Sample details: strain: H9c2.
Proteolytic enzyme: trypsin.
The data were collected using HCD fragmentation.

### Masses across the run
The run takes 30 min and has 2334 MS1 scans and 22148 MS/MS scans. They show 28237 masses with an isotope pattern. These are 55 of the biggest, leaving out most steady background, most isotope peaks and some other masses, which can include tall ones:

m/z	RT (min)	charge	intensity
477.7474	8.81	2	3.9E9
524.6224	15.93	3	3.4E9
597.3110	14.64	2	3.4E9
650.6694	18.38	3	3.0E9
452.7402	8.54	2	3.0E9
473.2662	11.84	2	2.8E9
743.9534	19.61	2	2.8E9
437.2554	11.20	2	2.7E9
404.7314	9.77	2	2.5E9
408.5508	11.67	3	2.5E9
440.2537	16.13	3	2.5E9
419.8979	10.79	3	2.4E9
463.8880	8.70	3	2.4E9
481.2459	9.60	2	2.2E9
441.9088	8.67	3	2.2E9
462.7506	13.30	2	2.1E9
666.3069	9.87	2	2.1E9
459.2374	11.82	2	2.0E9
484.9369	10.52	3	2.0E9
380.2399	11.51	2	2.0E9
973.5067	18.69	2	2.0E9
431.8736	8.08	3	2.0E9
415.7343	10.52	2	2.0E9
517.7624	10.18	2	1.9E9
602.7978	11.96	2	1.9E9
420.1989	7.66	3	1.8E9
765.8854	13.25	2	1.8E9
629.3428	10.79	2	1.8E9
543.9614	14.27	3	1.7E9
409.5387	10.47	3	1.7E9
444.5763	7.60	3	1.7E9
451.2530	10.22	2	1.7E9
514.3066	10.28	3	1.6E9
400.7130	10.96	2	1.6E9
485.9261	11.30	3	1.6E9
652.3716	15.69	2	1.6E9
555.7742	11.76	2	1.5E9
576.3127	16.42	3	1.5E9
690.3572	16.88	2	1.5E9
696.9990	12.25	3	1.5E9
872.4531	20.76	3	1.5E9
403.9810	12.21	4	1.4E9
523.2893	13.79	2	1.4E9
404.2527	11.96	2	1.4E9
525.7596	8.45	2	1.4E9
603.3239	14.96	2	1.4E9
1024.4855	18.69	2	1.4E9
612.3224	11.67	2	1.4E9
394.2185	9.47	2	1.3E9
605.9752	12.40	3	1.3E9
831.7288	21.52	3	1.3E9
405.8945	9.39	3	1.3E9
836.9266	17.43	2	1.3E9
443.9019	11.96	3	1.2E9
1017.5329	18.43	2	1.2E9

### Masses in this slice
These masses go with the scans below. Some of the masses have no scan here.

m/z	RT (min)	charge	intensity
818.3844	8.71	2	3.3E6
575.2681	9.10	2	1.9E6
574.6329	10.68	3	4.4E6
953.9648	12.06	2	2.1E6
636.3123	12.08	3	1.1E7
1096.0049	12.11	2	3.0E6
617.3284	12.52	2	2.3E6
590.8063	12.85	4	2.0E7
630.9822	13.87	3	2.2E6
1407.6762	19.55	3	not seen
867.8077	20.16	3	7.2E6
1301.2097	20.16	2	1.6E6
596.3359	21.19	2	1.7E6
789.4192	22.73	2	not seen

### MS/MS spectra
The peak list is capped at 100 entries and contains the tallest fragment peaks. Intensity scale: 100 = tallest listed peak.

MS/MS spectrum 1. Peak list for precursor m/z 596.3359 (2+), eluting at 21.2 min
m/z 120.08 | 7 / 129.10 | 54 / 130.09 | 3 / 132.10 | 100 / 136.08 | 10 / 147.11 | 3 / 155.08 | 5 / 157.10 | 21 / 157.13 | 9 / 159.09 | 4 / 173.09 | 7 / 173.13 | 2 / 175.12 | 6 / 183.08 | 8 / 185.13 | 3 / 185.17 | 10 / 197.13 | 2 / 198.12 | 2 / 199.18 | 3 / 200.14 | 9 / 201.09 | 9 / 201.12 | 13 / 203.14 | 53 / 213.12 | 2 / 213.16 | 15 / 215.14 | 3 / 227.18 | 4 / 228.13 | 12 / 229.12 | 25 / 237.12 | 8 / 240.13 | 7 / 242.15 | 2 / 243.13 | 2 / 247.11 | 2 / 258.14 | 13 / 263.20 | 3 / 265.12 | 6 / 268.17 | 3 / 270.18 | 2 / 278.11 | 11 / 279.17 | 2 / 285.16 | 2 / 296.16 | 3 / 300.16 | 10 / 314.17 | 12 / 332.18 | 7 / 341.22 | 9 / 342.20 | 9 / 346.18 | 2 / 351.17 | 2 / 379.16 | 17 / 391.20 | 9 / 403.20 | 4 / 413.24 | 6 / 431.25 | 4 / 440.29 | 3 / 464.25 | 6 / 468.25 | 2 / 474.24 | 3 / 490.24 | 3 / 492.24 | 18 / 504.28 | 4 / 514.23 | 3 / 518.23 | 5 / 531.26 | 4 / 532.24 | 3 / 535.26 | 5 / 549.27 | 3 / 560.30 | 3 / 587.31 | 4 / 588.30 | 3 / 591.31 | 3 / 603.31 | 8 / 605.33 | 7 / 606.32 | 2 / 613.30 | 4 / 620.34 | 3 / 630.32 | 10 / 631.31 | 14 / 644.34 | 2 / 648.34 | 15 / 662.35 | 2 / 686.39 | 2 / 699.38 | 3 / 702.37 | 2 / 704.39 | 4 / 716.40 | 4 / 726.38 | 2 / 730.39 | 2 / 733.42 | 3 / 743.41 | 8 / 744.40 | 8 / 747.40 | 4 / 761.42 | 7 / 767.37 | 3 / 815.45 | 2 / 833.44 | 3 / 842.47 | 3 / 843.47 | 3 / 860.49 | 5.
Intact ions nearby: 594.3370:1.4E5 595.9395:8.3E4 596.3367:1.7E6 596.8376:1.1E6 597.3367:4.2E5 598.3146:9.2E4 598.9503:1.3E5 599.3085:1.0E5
Best hit: GVTYNIIVEAL
Estimated probability: 99%
Assignments:
* 132.10 = y1
* 203.14 = y2
* 332.18 = y3
* 431.25 = y4
* 157.10 = b2
* 258.14 = b3
* 535.26 = b5
* 648.34 = b6
* 761.42 = b7
* 860.49 = b8
* 185.13 = y2-H2O
* 314.17 = y3-H2O
* 413.24 = y4-H2O
* 240.13 = b3-H2O
* 403.20 = b4-H2O
* 518.23 = b5-NH3
* 630.32 = b6-H2O
* 631.31 = b6-NH3
* 743.41 = b7-H2O
* 744.40 = b7-NH3
* 842.47 = b8-H2O
* 843.47 = b8-NH3
* 129.10 = a2
* 620.34 = a6
* 733.42 = a7
* 173.09 = internal EA-CO
* 173.13 = internal VT-CO
* 183.08 = internal EA-H2O
* 185.17 = internal IV-CO
* 199.18 = internal II-CO
* 200.14 = internal NI-CO
* 201.09 = internal EA
* 201.12 = internal VT
* 213.16 = internal IV
* 227.18 = internal II
* 228.13 = internal NI
* 229.12 = internal VE
* 237.12 = internal TY-CO
* 247.11 = internal TY-H2O
* 265.12 = internal TY
* 278.11 = internal YN
* 300.16 = internal VEA
* 341.22 = internal NII
* 342.20 = internal IVE
* 379.16 = internal TYN
* 391.20 = internal YNI
* 440.29 = internal NIIV
* 492.24 = internal TYNI
* 504.28 = internal YNII
* 136.08 = immonium Y

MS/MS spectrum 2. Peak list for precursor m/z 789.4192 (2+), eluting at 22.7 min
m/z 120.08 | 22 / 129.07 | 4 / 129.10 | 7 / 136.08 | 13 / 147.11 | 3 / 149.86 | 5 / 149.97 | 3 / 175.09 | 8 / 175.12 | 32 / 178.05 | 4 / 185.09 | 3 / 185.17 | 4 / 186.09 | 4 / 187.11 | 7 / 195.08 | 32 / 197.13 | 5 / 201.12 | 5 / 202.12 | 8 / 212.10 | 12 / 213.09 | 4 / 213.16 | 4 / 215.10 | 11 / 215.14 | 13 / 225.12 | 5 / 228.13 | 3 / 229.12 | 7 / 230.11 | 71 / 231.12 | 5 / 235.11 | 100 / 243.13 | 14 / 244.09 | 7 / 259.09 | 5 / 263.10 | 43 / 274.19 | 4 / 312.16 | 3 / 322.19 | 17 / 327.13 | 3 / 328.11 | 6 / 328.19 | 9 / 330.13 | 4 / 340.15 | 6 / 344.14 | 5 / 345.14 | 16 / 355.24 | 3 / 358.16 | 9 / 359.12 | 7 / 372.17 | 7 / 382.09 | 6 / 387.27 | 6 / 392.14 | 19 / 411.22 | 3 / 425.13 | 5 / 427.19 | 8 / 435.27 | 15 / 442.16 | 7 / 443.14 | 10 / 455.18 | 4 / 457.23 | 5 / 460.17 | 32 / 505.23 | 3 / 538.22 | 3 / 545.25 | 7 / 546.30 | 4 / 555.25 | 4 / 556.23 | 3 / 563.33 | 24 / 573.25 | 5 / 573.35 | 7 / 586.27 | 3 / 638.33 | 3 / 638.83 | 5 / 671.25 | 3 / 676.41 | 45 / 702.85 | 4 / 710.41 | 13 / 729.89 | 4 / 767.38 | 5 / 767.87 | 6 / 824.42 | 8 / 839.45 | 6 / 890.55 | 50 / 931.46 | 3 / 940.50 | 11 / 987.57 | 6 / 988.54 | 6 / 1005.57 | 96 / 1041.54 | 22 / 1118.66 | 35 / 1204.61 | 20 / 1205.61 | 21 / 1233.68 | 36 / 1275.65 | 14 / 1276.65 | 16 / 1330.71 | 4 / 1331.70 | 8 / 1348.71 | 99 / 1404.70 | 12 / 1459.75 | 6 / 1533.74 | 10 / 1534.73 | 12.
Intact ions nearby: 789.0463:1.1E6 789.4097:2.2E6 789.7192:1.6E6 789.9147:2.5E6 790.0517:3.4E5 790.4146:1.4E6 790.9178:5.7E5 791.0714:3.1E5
Best hit: TQDDIDTILQLFR
Estimated probability: 85%
Alternative assignments: other (confidence 15%)
Assignments:
* 175.12 = y1
* 322.19 = y2
* 435.27 = y3
* 563.33 = y4
* 676.41 = y5
* 890.55 = y7
* 1005.57 = y8
* 1118.66 = y9
* 1233.68 = y10
* 1348.71 = y11
* 230.11 = b2
* 345.14 = b3
* 460.17 = b4
* 573.25 = b5
* 546.30 = y4-NH3
* 987.57 = y8-H2O
* 988.54 = y8-NH3
* 1459.75 = y12-NH3
* 729.89 = y12-H2O²⁺
* 212.10 = b2-H2O
* 213.09 = b2-NH3
* 327.13 = b3-H2O
* 328.11 = b3-NH3
* 442.16 = b4-H2O
* 443.14 = b4-NH3
* 555.25 = b5-H2O
* 671.25 = b6-NH3
* 202.12 = a2
* 197.13 = internal TI-H2O
* 201.12 = internal DI-CO
* 215.14 = internal TI
* 229.12 = internal DI
* 244.09 = internal QD
* 344.14 = internal DDI
* 355.24 = internal ILQ
* 359.12 = internal QDD
* 120.08 = immonium F

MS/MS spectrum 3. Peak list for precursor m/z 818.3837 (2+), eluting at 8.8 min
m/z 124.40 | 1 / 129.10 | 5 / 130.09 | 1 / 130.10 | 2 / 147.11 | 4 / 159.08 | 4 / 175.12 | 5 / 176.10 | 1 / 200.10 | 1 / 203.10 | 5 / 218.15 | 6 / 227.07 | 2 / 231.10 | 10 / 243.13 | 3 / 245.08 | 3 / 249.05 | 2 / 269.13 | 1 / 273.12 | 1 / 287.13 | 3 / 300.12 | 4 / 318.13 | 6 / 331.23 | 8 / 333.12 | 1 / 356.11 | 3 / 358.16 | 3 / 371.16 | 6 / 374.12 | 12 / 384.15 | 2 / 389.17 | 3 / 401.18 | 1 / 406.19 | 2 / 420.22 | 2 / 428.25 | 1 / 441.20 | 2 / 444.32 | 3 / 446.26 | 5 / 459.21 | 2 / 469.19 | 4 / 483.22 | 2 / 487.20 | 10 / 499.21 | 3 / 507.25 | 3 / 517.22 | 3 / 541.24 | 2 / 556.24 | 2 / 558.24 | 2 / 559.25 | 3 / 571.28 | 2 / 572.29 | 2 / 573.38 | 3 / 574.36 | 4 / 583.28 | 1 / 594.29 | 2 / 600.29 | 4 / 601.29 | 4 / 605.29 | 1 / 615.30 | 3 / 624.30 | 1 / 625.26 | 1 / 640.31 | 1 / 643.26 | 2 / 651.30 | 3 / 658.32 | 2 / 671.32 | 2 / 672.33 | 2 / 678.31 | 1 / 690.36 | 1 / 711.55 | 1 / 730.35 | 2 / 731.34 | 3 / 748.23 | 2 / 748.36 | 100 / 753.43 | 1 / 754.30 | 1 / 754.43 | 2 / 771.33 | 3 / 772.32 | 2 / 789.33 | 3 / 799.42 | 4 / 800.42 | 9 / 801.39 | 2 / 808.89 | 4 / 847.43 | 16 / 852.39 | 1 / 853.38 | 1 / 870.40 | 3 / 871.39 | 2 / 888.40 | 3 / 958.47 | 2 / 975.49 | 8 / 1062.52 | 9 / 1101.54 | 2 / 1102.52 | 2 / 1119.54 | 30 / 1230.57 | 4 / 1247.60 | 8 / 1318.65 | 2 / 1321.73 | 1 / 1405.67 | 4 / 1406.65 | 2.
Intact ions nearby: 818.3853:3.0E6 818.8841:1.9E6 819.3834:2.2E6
Best hit: TESAQGSQVPGSSGSTR
Estimated probability: 99%
Assignments:
* 175.12 = y1
* 420.22 = y4
* 507.25 = y5
* 594.29 = y6
* 651.30 = y7
* 748.36 = y8
* 847.43 = y9
* 975.49 = y10
* 1062.52 = y11
* 1119.54 = y12
* 1247.60 = y13
* 1318.65 = y14
* 1405.67 = y15
* 231.10 = b2
* 318.13 = b3
* 389.17 = b4
* 517.22 = b5
* 789.33 = b8
* 888.40 = b9
* 730.35 = y8-H2O
* 731.34 = y8-NH3
* 1101.54 = y12-H2O
* 1102.52 = y12-NH3
* 1230.57 = y13-NH3
* 615.30 = y13-H2O²⁺
* 300.12 = b3-H2O
* 371.16 = b4-H2O
* 499.21 = b5-H2O
* 556.24 = b6-H2O
* 771.33 = b8-H2O
* 772.32 = b8-NH3
* 870.40 = b9-H2O
* 203.10 = a2
* 159.08 = internal SA
* 200.10 = internal AQ
* 269.13 = internal SAQ-H2O
* 273.12 = internal QGS
* 287.13 = internal SAQ
* 401.18 = internal QGSQ

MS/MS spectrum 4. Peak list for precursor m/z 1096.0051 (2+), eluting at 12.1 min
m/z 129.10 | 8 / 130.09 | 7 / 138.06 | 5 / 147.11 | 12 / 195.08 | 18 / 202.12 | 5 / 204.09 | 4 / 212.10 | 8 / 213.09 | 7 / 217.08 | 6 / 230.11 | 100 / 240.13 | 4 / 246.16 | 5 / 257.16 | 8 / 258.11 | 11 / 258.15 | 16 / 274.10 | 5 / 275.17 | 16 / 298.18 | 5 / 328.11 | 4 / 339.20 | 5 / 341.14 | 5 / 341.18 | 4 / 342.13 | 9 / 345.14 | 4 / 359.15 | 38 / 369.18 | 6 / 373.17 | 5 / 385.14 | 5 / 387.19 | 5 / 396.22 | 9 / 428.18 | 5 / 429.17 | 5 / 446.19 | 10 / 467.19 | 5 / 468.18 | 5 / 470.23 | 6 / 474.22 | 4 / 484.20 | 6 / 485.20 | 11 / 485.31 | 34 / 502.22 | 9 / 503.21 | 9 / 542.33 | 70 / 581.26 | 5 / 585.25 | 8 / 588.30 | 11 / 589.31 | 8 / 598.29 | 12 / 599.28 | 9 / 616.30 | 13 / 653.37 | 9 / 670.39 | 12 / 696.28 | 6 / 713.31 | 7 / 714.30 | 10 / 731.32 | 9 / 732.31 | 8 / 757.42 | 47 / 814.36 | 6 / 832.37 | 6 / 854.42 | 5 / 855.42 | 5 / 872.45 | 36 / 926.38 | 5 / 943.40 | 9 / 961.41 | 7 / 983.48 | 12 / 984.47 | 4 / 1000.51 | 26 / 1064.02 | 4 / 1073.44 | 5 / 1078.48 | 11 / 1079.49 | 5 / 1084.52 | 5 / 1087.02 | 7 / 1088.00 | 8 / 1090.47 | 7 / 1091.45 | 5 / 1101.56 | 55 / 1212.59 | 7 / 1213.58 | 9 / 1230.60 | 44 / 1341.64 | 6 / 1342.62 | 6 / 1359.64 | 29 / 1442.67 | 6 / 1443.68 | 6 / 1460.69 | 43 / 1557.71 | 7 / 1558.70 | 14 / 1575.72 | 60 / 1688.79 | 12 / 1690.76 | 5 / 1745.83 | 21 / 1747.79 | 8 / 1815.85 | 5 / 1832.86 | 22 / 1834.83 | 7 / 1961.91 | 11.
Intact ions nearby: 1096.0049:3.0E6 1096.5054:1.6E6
Best hit: TQESGLDTEETQDSQGPLQK
Estimated probability: 99%
Assignments:
* 147.11 = y1
* 275.17 = y2
* 485.31 = y4
* 542.33 = y5
* 670.39 = y6
* 757.42 = y7
* 872.45 = y8
* 1000.51 = y9
* 1101.56 = y10
* 1230.60 = y11
* 1359.64 = y12
* 1460.69 = y13
* 1575.72 = y14
* 1688.79 = y15
* 1745.83 = y16
* 1832.86 = y17
* 1961.91 = y18
* 230.11 = b2
* 359.15 = b3
* 446.19 = b4
* 503.21 = b5
* 616.30 = b6
* 731.32 = b7
* 832.37 = b8
* 961.41 = b9
* 1090.47 = b10
* 129.10 = y1-H2O
* 130.09 = y1-NH3
* 257.16 = y2-H2O
* 258.15 = y2-NH3
* 653.37 = y6-NH3
* 855.42 = y8-NH3
* 983.48 = y9-NH3
* 1084.52 = y10-NH3
* 1212.59 = y11-H2O
* 1213.58 = y11-NH3
* 1341.64 = y12-H2O
* 1342.62 = y12-NH3
* 1442.67 = y13-H2O
* 1557.71 = y14-H2O
* 1558.70 = y14-NH3
* 212.10 = b2-H2O
* 213.09 = b2-NH3
* 341.14 = b3-H2O
* 342.13 = b3-NH3
* 428.18 = b4-H2O
* 429.17 = b4-NH3
* 485.20 = b5-H2O
* 598.29 = b6-H2O
* 713.31 = b7-H2O
* 714.30 = b7-NH3
* 814.36 = b8-H2O
* 943.40 = b9-H2O
* 202.12 = a2
* 588.30 = a6
* 217.08 = internal ES
* 258.11 = internal QE
* 274.10 = internal ESG
* 339.20 = internal PLQ
* 345.14 = internal QES
* 373.17 = internal SGLD
* 387.19 = internal ESGL
* 396.22 = internal QGPL
* 1443.68 = y13-H2O M+1

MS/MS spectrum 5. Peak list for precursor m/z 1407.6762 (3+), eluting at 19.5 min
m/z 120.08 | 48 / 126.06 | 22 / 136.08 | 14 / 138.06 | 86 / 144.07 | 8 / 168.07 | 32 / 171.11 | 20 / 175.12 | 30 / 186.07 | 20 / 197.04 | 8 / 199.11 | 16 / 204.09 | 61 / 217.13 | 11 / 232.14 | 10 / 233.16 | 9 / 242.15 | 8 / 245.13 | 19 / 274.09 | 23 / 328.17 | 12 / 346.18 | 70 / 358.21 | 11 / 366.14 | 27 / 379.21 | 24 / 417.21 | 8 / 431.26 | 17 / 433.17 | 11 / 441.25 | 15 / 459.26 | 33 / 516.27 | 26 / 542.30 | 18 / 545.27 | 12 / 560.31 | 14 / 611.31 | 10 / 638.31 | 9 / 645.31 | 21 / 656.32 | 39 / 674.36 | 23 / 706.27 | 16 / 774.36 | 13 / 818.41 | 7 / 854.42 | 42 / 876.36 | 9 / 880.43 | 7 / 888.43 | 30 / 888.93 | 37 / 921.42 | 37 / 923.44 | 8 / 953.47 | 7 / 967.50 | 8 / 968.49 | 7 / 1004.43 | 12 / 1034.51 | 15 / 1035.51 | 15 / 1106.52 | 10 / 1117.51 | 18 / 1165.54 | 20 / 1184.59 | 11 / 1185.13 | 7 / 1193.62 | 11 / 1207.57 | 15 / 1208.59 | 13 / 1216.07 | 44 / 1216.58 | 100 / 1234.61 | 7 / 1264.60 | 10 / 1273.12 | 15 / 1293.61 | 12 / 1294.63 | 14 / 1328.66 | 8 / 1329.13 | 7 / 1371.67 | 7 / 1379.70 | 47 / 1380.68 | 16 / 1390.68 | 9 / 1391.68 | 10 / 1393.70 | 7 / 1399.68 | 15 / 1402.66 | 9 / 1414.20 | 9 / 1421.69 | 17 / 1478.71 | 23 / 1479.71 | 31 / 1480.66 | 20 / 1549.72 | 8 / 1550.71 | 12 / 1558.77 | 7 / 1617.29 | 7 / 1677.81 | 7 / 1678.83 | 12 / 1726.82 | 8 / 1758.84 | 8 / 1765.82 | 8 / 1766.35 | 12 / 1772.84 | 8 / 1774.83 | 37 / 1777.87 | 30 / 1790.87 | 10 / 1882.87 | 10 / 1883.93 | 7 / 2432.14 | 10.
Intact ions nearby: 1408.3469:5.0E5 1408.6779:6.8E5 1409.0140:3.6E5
Best hit: TPFITNPGYDTGN(+0.98)GIQLPGTSGQQPSLGQQMIFEEHGFR
Estimated probability: 90%
Assignments:
* 175.12 = y1
* 379.21 = y3
* 516.27 = y4
* 645.31 = y5
* 774.36 = y6
* 921.42 = y7
* 1034.51 = y8
* 1165.54 = y9
* 1293.61 = y10
* 1478.71 = y12
* 888.43 = y15²⁺
* 1216.07 = y22²⁺
* 1421.69 = y26²⁺
* 199.11 = b2
* 346.18 = b3
* 459.26 = b4
* 560.31 = b5
* 674.36 = b6
* 1106.52 = b10
* 1207.57 = b11
* 1264.60 = b12
* 1549.72 = b15
* 1790.87 = b17
* 1758.84 = y15-NH3
* 1765.82 = y33-NH3²⁺
* 328.17 = b3-H2O
* 441.25 = b4-H2O
* 542.30 = b5-H2O
* 1772.84 = b17-H2O
* 171.11 = a2
* 431.26 = a4
* 358.21 = internal PFI
* 433.17 = internal PGYD
* 120.08 = immonium F
* 136.08 = immonium Y
* 888.93 = y15²⁺ M+1
* 1035.51 = y8 M+1
* 1216.58 = y22²⁺ M+1
* 1479.71 = y12 M+1

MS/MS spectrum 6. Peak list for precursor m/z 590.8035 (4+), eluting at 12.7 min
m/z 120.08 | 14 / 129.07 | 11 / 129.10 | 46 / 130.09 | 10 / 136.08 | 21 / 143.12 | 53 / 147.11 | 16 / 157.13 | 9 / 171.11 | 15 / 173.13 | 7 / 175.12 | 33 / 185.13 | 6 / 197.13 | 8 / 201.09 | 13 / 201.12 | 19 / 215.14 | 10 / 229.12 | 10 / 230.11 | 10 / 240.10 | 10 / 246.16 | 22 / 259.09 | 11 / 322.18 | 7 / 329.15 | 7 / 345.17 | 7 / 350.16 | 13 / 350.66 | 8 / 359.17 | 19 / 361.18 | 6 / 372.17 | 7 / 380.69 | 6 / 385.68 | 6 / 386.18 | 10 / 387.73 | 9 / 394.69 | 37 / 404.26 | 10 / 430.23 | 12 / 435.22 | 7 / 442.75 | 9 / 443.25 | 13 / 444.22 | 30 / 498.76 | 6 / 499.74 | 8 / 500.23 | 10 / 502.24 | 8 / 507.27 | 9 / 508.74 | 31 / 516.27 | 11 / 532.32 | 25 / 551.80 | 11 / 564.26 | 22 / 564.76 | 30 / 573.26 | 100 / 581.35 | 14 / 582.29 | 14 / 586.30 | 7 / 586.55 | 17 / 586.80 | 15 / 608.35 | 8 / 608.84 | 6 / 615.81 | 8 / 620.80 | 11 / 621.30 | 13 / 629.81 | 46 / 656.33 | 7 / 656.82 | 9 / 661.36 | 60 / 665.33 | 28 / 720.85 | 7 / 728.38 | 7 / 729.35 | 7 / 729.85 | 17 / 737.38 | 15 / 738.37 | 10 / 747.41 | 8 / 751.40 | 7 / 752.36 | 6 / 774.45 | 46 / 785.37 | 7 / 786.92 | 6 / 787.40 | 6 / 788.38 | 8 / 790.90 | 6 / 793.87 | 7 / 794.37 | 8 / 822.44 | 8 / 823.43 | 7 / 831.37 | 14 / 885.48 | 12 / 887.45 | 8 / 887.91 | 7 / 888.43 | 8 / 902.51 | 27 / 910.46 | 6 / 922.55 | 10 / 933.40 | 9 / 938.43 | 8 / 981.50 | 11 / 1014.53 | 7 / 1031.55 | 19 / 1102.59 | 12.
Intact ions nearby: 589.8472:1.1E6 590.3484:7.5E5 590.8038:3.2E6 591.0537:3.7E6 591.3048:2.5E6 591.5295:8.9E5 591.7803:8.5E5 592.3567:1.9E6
Best hit: DLQESGLIFNKVEVAGEEPASK
Estimated probability: 90%
Assignments:
* 147.11 = y1
* 359.17 = y7²⁺
* 788.38 = y8
* 394.69 = y8²⁺
* 887.45 = y9
* 444.22 = y9²⁺
* 508.74 = y10²⁺
* 229.12 = b2
* 573.26 = b5
* 737.38 = b13²⁺
* 786.92 = b14²⁺
* 822.44 = b15²⁺
* 129.10 = y1-H2O
* 130.09 = y1-NH3
* 350.16 = y7-H2O²⁺
* 350.66 = y7-NH3²⁺
* 385.68 = y8-H2O²⁺
* 386.18 = y8-NH3²⁺
* 435.22 = y9-H2O²⁺
* 499.74 = y10-H2O²⁺
* 500.23 = y10-NH3²⁺
* 885.48 = y17-H2O²⁺
* 728.38 = b13-H2O²⁺
* 201.12 = a2
* 586.30 = precursor-H2O⁴⁺
* 586.55 = precursor-NH3⁴⁺
* 787.40 = precursor³⁺
* 120.08 = immonium F
* 586.80 = precursor-NH3⁴⁺ M+1

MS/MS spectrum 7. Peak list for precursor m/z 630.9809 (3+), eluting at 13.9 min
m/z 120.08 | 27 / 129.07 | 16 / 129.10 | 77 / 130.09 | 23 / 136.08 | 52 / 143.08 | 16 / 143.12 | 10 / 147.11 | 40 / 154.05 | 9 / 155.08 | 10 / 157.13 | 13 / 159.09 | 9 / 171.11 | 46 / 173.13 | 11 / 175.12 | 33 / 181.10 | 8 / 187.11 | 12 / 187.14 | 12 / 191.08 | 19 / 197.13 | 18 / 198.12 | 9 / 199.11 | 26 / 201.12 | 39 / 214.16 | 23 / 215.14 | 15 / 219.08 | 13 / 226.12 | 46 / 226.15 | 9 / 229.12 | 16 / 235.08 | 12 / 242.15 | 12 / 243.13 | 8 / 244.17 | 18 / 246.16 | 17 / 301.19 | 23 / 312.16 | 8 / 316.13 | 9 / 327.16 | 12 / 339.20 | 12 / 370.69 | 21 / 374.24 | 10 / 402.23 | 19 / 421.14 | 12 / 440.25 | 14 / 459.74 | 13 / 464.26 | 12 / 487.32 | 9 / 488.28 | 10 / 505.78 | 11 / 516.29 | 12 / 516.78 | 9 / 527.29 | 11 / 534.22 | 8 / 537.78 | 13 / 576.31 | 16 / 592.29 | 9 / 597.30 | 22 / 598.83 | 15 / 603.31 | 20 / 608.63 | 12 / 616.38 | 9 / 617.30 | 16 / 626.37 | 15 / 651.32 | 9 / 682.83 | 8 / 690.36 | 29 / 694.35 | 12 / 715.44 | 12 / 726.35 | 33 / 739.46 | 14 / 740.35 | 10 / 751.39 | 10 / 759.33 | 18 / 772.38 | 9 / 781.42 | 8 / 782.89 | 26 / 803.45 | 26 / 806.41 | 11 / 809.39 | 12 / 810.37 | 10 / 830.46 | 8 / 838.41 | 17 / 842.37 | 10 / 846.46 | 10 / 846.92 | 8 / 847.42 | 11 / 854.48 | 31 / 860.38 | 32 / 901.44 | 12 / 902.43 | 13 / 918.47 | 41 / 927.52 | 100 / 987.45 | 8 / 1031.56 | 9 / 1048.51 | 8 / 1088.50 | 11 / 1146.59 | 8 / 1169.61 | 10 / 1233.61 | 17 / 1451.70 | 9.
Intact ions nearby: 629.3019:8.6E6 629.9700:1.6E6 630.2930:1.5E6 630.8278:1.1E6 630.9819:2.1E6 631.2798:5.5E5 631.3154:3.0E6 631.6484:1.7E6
Best hit: TPQISMSDIDLNM(+15.99)KGPK
Estimated probability: 99%
Assignments:
* 147.11 = y1
* 244.17 = y2
* 301.19 = y3
* 576.31 = y5
* 690.36 = y6
* 803.45 = y7
* 402.23 = y7²⁺
* 918.47 = y8
* 459.74 = y8²⁺
* 1031.56 = y9
* 516.29 = y9²⁺
* 1146.59 = y10
* 1233.61 = y11
* 617.30 = y11²⁺
* 682.83 = y12²⁺
* 1451.70 = y13
* 726.35 = y13²⁺
* 782.89 = y14²⁺
* 846.92 = y15²⁺
* 597.30 = y16³⁺
* 199.11 = b2
* 327.16 = b3
* 440.25 = b4
* 527.29 = b5
* 860.38 = b8
* 1088.50 = b10
* 129.10 = y1-H2O
* 130.09 = y1-NH3
* 226.15 = y2-H2O
* 854.48 = y8-CH4SO
* 901.44 = y8-NH3
* 1169.61 = y11-CH4SO
* 694.35 = y13-CH4SO²⁺
* 838.41 = y15-NH3²⁺
* 181.10 = b2-H2O
* 842.37 = b8-H2O
* 171.11 = a2
* 339.20 = internal PQI
* 421.14 = internal SMSD
* 847.42 = y15²⁺ M+1
* 902.43 = y8-NH3 M+1
Likely co-fragmented peptide: VSM(+15.99)PDVELNLK/2 at m/z 630.83, with b2 187.11, y3 374.24, y4 487.32, y7 830.46, y8 927.52

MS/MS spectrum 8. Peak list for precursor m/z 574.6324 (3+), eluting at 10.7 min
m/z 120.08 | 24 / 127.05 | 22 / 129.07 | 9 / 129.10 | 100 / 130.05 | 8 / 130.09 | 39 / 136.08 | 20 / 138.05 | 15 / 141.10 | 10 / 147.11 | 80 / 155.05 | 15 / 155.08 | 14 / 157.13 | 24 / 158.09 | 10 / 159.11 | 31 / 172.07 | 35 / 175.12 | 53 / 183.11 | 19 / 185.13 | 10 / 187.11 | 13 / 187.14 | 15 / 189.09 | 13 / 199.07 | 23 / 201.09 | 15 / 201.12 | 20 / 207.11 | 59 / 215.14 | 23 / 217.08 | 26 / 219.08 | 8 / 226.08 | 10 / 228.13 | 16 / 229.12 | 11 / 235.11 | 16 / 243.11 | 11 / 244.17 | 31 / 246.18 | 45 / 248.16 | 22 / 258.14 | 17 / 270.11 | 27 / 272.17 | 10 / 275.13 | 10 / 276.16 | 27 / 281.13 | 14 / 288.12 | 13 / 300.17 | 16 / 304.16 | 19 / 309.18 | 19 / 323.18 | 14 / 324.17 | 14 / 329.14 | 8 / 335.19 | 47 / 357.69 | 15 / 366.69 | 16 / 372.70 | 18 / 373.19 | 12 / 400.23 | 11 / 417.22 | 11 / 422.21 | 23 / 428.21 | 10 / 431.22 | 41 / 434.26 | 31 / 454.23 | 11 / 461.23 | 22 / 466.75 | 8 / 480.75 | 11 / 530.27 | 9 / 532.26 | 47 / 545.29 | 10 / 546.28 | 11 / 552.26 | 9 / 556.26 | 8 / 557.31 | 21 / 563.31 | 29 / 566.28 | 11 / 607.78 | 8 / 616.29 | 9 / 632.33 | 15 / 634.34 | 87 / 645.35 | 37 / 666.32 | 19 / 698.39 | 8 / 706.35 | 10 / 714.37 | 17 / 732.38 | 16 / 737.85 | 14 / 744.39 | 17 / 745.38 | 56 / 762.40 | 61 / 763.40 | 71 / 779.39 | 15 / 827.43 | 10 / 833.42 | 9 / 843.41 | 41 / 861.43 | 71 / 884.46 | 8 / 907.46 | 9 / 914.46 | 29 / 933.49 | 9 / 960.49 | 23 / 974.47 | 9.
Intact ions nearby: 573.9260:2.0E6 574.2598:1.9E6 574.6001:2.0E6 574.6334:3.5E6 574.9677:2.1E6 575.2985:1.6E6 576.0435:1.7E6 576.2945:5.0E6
Best hit: SVHHALSEVQAEVSTK
Estimated probability: 99%
Assignments:
* 147.11 = y1
* 248.16 = y2
* 335.19 = y3
* 434.26 = y4
* 563.31 = y5
* 634.34 = y6
* 762.40 = y7
* 187.11 = b2
* 324.17 = b3
* 461.23 = b4
* 532.26 = b5
* 645.35 = b6
* 323.18 = b6²⁺
* 732.38 = b7
* 366.69 = b7²⁺
* 861.43 = b8
* 431.22 = b8²⁺
* 960.49 = b9
* 480.75 = b9²⁺
* 129.10 = y1-H2O
* 130.09 = y1-NH3
* 545.29 = y5-H2O
* 546.28 = y5-NH3
* 744.39 = y7-H2O
* 745.38 = y7-NH3
* 372.70 = y7-H2O²⁺
* 373.19 = y7-NH3²⁺
* 530.27 = y10-H2O²⁺
* 714.37 = b7-H2O
* 357.69 = b7-H2O²⁺
* 843.41 = b8-H2O
* 422.21 = b8-H2O²⁺
* 779.39 = b15-H2O²⁺
* 159.11 = a2
* 157.13 = internal AL-CO
* 183.11 = internal LS-H2O
* 185.13 = internal AL
* 189.09 = internal ST
* 199.07 = internal SE-H2O
* 201.09 = internal AE
* 201.12 = internal LS
* 217.08 = internal SE
* 228.13 = internal VQ
* 229.12 = internal EV
* 329.14 = internal QAE
* 428.21 = internal EVQA

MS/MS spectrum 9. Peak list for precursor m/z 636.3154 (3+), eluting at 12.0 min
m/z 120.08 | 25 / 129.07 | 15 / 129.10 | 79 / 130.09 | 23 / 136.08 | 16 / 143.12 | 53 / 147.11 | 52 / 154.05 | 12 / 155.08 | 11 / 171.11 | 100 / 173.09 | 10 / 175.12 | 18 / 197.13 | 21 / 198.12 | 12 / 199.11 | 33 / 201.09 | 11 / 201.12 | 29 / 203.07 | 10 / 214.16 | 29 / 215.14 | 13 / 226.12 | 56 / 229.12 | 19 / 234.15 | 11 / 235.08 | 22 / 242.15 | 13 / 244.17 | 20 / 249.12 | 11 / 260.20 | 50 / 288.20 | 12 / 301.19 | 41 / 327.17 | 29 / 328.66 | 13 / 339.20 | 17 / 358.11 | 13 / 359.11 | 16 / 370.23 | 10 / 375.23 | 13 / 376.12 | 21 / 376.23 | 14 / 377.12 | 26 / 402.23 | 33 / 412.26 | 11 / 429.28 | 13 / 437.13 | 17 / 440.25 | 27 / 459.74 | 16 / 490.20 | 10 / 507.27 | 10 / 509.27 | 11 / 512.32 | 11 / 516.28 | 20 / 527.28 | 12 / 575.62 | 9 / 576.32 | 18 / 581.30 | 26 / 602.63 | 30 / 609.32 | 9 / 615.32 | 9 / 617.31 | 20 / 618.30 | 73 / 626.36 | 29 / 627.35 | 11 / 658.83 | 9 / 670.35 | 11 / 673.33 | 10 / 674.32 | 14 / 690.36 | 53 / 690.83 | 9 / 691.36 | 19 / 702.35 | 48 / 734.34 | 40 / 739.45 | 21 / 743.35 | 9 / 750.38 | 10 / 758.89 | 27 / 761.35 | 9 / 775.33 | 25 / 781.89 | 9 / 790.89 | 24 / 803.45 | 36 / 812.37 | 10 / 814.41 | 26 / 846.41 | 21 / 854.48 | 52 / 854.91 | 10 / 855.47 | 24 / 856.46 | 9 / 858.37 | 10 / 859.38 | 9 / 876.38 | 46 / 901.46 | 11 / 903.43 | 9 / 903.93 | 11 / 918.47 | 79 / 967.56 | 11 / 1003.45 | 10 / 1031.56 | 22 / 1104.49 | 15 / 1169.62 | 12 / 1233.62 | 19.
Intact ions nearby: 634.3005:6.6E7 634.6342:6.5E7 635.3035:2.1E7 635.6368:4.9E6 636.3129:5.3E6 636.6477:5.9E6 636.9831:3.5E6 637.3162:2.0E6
Compared with scan 7, this peptide measures about 16.00 Da heavier. Recurring here: scan 7's y7, y7²⁺, y8, y8²⁺, y9, y9²⁺, y11 and y11²⁺. Moved by the same mass, divided by the ion's charge: scan 7's b8 to 876.38, b10 to 1104.49, y12²⁺ to 690.83, y13²⁺ to 734.34, y14²⁺ to 790.89.
Best hit: TPQISM(+15.99)SDIDLNM(+15.99)KGPK
Estimated probability: 98%
Assignments:
* 147.11 = y1
* 244.17 = y2
* 301.19 = y3
* 429.28 = y4
* 576.32 = y5
* 690.36 = y6
* 803.45 = y7
* 402.23 = y7²⁺
* 918.47 = y8
* 459.74 = y8²⁺
* 1031.56 = y9
* 516.28 = y9²⁺
* 1233.62 = y11
* 617.31 = y11²⁺
* 690.83 = y12²⁺
* 734.34 = y13²⁺
* 790.89 = y14²⁺
* 854.91 = y15²⁺
* 602.63 = y16³⁺
* 199.11 = b2
* 327.17 = b3
* 440.25 = b4
* 527.28 = b5
* 674.32 = b6
* 761.35 = b7
* 876.38 = b8
* 1104.49 = b10
* 129.10 = y1-H2O
* 130.09 = y1-NH3
* 412.26 = y4-NH3
* 512.32 = y5-CH4SO
* 626.36 = y6-CH4SO
* 673.33 = y6-NH3
* 739.45 = y7-CH4SO
* 370.23 = y7-CH4SO²⁺
* 854.48 = y8-CH4SO
* 901.46 = y8-NH3
* 967.56 = y9-CH4SO
* 507.27 = y9-H2O²⁺
* 1169.62 = y11-CH4SO
* 658.83 = y12-CH4SO²⁺
* 702.35 = y13-CH4SO²⁺
* 758.89 = y14-CH4SO²⁺
* 781.89 = y14-H2O²⁺
* 846.41 = y15-NH3²⁺
* 509.27 = b5-H2O
* 812.37 = b8-CH4SO
* 858.37 = b8-H2O
* 171.11 = a2
* 155.08 = internal GP
* 198.12 = internal PQ-CO
* 201.12 = internal IS
* 203.07 = internal SD
* 214.16 = internal QI-CO
* 226.12 = internal PQ
* 229.12 = internal DI
* 235.08 = internal SM(+15.99)
* 242.15 = internal QI
* 339.20 = internal PQI
* 437.13 = internal SM(+15.99)SD
* 490.20 = internal DLNM(+15.99)

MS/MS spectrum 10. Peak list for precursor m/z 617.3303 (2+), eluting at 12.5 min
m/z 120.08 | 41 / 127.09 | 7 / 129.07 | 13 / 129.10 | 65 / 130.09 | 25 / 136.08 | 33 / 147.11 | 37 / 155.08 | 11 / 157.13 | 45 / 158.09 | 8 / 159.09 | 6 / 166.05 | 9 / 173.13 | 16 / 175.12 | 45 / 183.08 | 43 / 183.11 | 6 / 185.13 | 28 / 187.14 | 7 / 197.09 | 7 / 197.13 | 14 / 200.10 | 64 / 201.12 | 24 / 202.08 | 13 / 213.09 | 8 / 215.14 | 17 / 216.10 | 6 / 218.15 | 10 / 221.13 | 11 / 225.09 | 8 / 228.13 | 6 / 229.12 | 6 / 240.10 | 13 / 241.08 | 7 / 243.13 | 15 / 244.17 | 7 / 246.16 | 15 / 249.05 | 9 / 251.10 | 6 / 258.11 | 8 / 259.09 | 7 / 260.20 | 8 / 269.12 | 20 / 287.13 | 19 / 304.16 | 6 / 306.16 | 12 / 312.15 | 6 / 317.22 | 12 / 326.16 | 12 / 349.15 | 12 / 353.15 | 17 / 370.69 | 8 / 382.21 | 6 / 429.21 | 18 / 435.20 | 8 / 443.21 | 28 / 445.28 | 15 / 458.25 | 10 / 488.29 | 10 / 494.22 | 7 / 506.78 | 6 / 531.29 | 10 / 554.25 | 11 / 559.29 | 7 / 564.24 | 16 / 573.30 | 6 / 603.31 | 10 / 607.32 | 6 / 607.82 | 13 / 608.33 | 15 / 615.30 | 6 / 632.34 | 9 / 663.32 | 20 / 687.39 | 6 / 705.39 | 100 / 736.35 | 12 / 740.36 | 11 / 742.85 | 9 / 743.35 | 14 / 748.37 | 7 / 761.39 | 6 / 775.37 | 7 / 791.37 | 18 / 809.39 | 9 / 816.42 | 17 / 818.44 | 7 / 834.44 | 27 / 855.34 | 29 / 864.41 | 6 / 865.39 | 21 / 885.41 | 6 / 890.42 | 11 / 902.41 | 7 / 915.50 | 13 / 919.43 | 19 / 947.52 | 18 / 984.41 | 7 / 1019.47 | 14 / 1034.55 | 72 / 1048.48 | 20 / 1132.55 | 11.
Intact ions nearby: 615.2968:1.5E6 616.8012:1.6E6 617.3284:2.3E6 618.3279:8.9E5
Best hit: AQSLEPYGAGLK
Estimated probability: 99%
Assignments:
* 147.11 = y1
* 260.20 = y2
* 317.22 = y3
* 445.28 = y5
* 705.39 = y7
* 834.44 = y8
* 947.52 = y9
* 1034.55 = y10
* 200.10 = b2
* 287.13 = b3
* 129.10 = y1-H2O
* 130.09 = y1-NH3
* 816.42 = y8-H2O
* 573.30 = y11-NH3²⁺
* 183.08 = b2-NH3
* 269.12 = b3-H2O
* 382.21 = b4-H2O
* 349.15 = internal YGAG
* 559.29 = internal PYGAGL
* 136.08 = immonium Y
Likely co-fragmented peptide: ALEQQVEEMR/2 at m/z 616.80, with y1 175.12, b2 185.13, y2 306.16, y3 435.20, y4 564.24, y5 663.32, y6 791.37, y7 919.43, y8 1048.48

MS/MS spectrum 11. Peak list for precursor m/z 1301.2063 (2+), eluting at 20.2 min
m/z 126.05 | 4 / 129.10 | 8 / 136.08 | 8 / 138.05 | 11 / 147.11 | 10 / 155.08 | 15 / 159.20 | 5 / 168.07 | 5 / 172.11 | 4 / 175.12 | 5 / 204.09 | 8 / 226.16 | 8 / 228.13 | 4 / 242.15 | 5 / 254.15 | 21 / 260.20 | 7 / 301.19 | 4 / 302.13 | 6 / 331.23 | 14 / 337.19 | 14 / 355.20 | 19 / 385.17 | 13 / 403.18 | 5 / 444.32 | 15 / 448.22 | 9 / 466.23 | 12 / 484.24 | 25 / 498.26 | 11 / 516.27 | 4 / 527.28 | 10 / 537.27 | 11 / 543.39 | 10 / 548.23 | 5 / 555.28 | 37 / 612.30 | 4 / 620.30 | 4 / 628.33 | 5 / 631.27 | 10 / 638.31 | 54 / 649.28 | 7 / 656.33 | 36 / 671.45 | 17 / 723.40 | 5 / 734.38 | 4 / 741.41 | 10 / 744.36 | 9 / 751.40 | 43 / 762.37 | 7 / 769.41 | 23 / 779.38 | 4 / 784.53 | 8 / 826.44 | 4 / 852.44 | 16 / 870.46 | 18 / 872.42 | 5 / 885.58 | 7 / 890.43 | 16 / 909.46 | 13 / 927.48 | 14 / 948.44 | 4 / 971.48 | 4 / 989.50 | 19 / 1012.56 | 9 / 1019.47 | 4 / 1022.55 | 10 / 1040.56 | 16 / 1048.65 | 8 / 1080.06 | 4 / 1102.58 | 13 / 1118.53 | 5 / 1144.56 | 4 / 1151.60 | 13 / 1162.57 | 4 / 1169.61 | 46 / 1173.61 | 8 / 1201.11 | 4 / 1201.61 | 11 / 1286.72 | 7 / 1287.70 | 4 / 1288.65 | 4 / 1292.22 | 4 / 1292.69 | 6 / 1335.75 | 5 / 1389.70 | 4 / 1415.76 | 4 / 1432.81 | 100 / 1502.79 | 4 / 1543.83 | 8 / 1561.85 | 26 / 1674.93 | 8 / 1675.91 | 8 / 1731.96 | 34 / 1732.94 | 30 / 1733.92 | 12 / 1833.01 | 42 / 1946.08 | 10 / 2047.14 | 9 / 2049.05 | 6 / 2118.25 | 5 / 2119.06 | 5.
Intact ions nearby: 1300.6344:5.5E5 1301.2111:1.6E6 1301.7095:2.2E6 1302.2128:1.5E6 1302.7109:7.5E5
Best hit: PGVTEATITGLEPGTEYTIQVIALK
Estimated probability: 99%
Assignments:
* 147.11 = y1
* 260.20 = y2
* 331.23 = y3
* 444.32 = y4
* 543.39 = y5
* 671.45 = y6
* 784.53 = y7
* 885.58 = y8
* 1048.65 = y9
* 1335.75 = y12
* 1432.81 = y13
* 1561.85 = y14
* 1674.93 = y15
* 1731.96 = y16
* 1833.01 = y17
* 1946.08 = y18
* 2047.14 = y19
* 155.08 = b2
* 254.15 = b3
* 355.20 = b4
* 484.24 = b5
* 555.28 = b6
* 656.33 = b7
* 769.41 = b8
* 870.46 = b9
* 927.48 = b10
* 1040.56 = b11
* 1169.61 = b12
* 129.10 = y1-H2O
* 1415.76 = y13-NH3
* 1543.83 = y14-H2O
* 337.19 = b4-H2O
* 466.23 = b5-H2O
* 537.27 = b6-H2O
* 638.31 = b7-H2O
* 751.40 = b8-H2O
* 852.44 = b9-H2O
* 909.46 = b10-H2O
* 1022.55 = b11-H2O
* 1151.60 = b12-H2O
* 226.16 = a3
* 527.28 = a6
* 628.33 = a7
* 741.41 = a8
* 1012.56 = a11
* 1292.69 = precursor-NH3²⁺
* 228.13 = internal QV
* 242.15 = internal IQ
* 302.13 = internal TEA
* 385.17 = internal EPGT
* 403.18 = internal TEAT
* 548.23 = internal PGTEY
* 649.28 = internal PGTEYT
* 136.08 = immonium Y

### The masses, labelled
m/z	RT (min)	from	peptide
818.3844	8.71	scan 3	TESAQGSQVPGSSGSTR
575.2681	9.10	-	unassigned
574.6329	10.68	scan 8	SVHHALSEVQAEVSTK
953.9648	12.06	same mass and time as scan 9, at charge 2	TPQISM(+15.99)SDIDLNM(+15.99)KGPK
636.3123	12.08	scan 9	TPQISM(+15.99)SDIDLNM(+15.99)KGPK
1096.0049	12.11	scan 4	TQESGLDTEETQDSQGPLQK
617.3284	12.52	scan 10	AQSLEPYGAGLK
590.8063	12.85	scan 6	DLQESGLIFNKVEVAGEEPASK
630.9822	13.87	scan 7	TPQISMSDIDLNM(+15.99)KGPK
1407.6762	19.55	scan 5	TPFITNPGYDTGN(+0.98)GIQLPGTSGQQPSLGQQMIFEEHGFR
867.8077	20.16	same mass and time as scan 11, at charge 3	PGVTEATITGLEPGTEYTIQVIALK
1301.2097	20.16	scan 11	PGVTEATITGLEPGTEYTIQVIALK
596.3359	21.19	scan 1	GVTYNIIVEAL
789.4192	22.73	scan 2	TQDDIDTILQLFR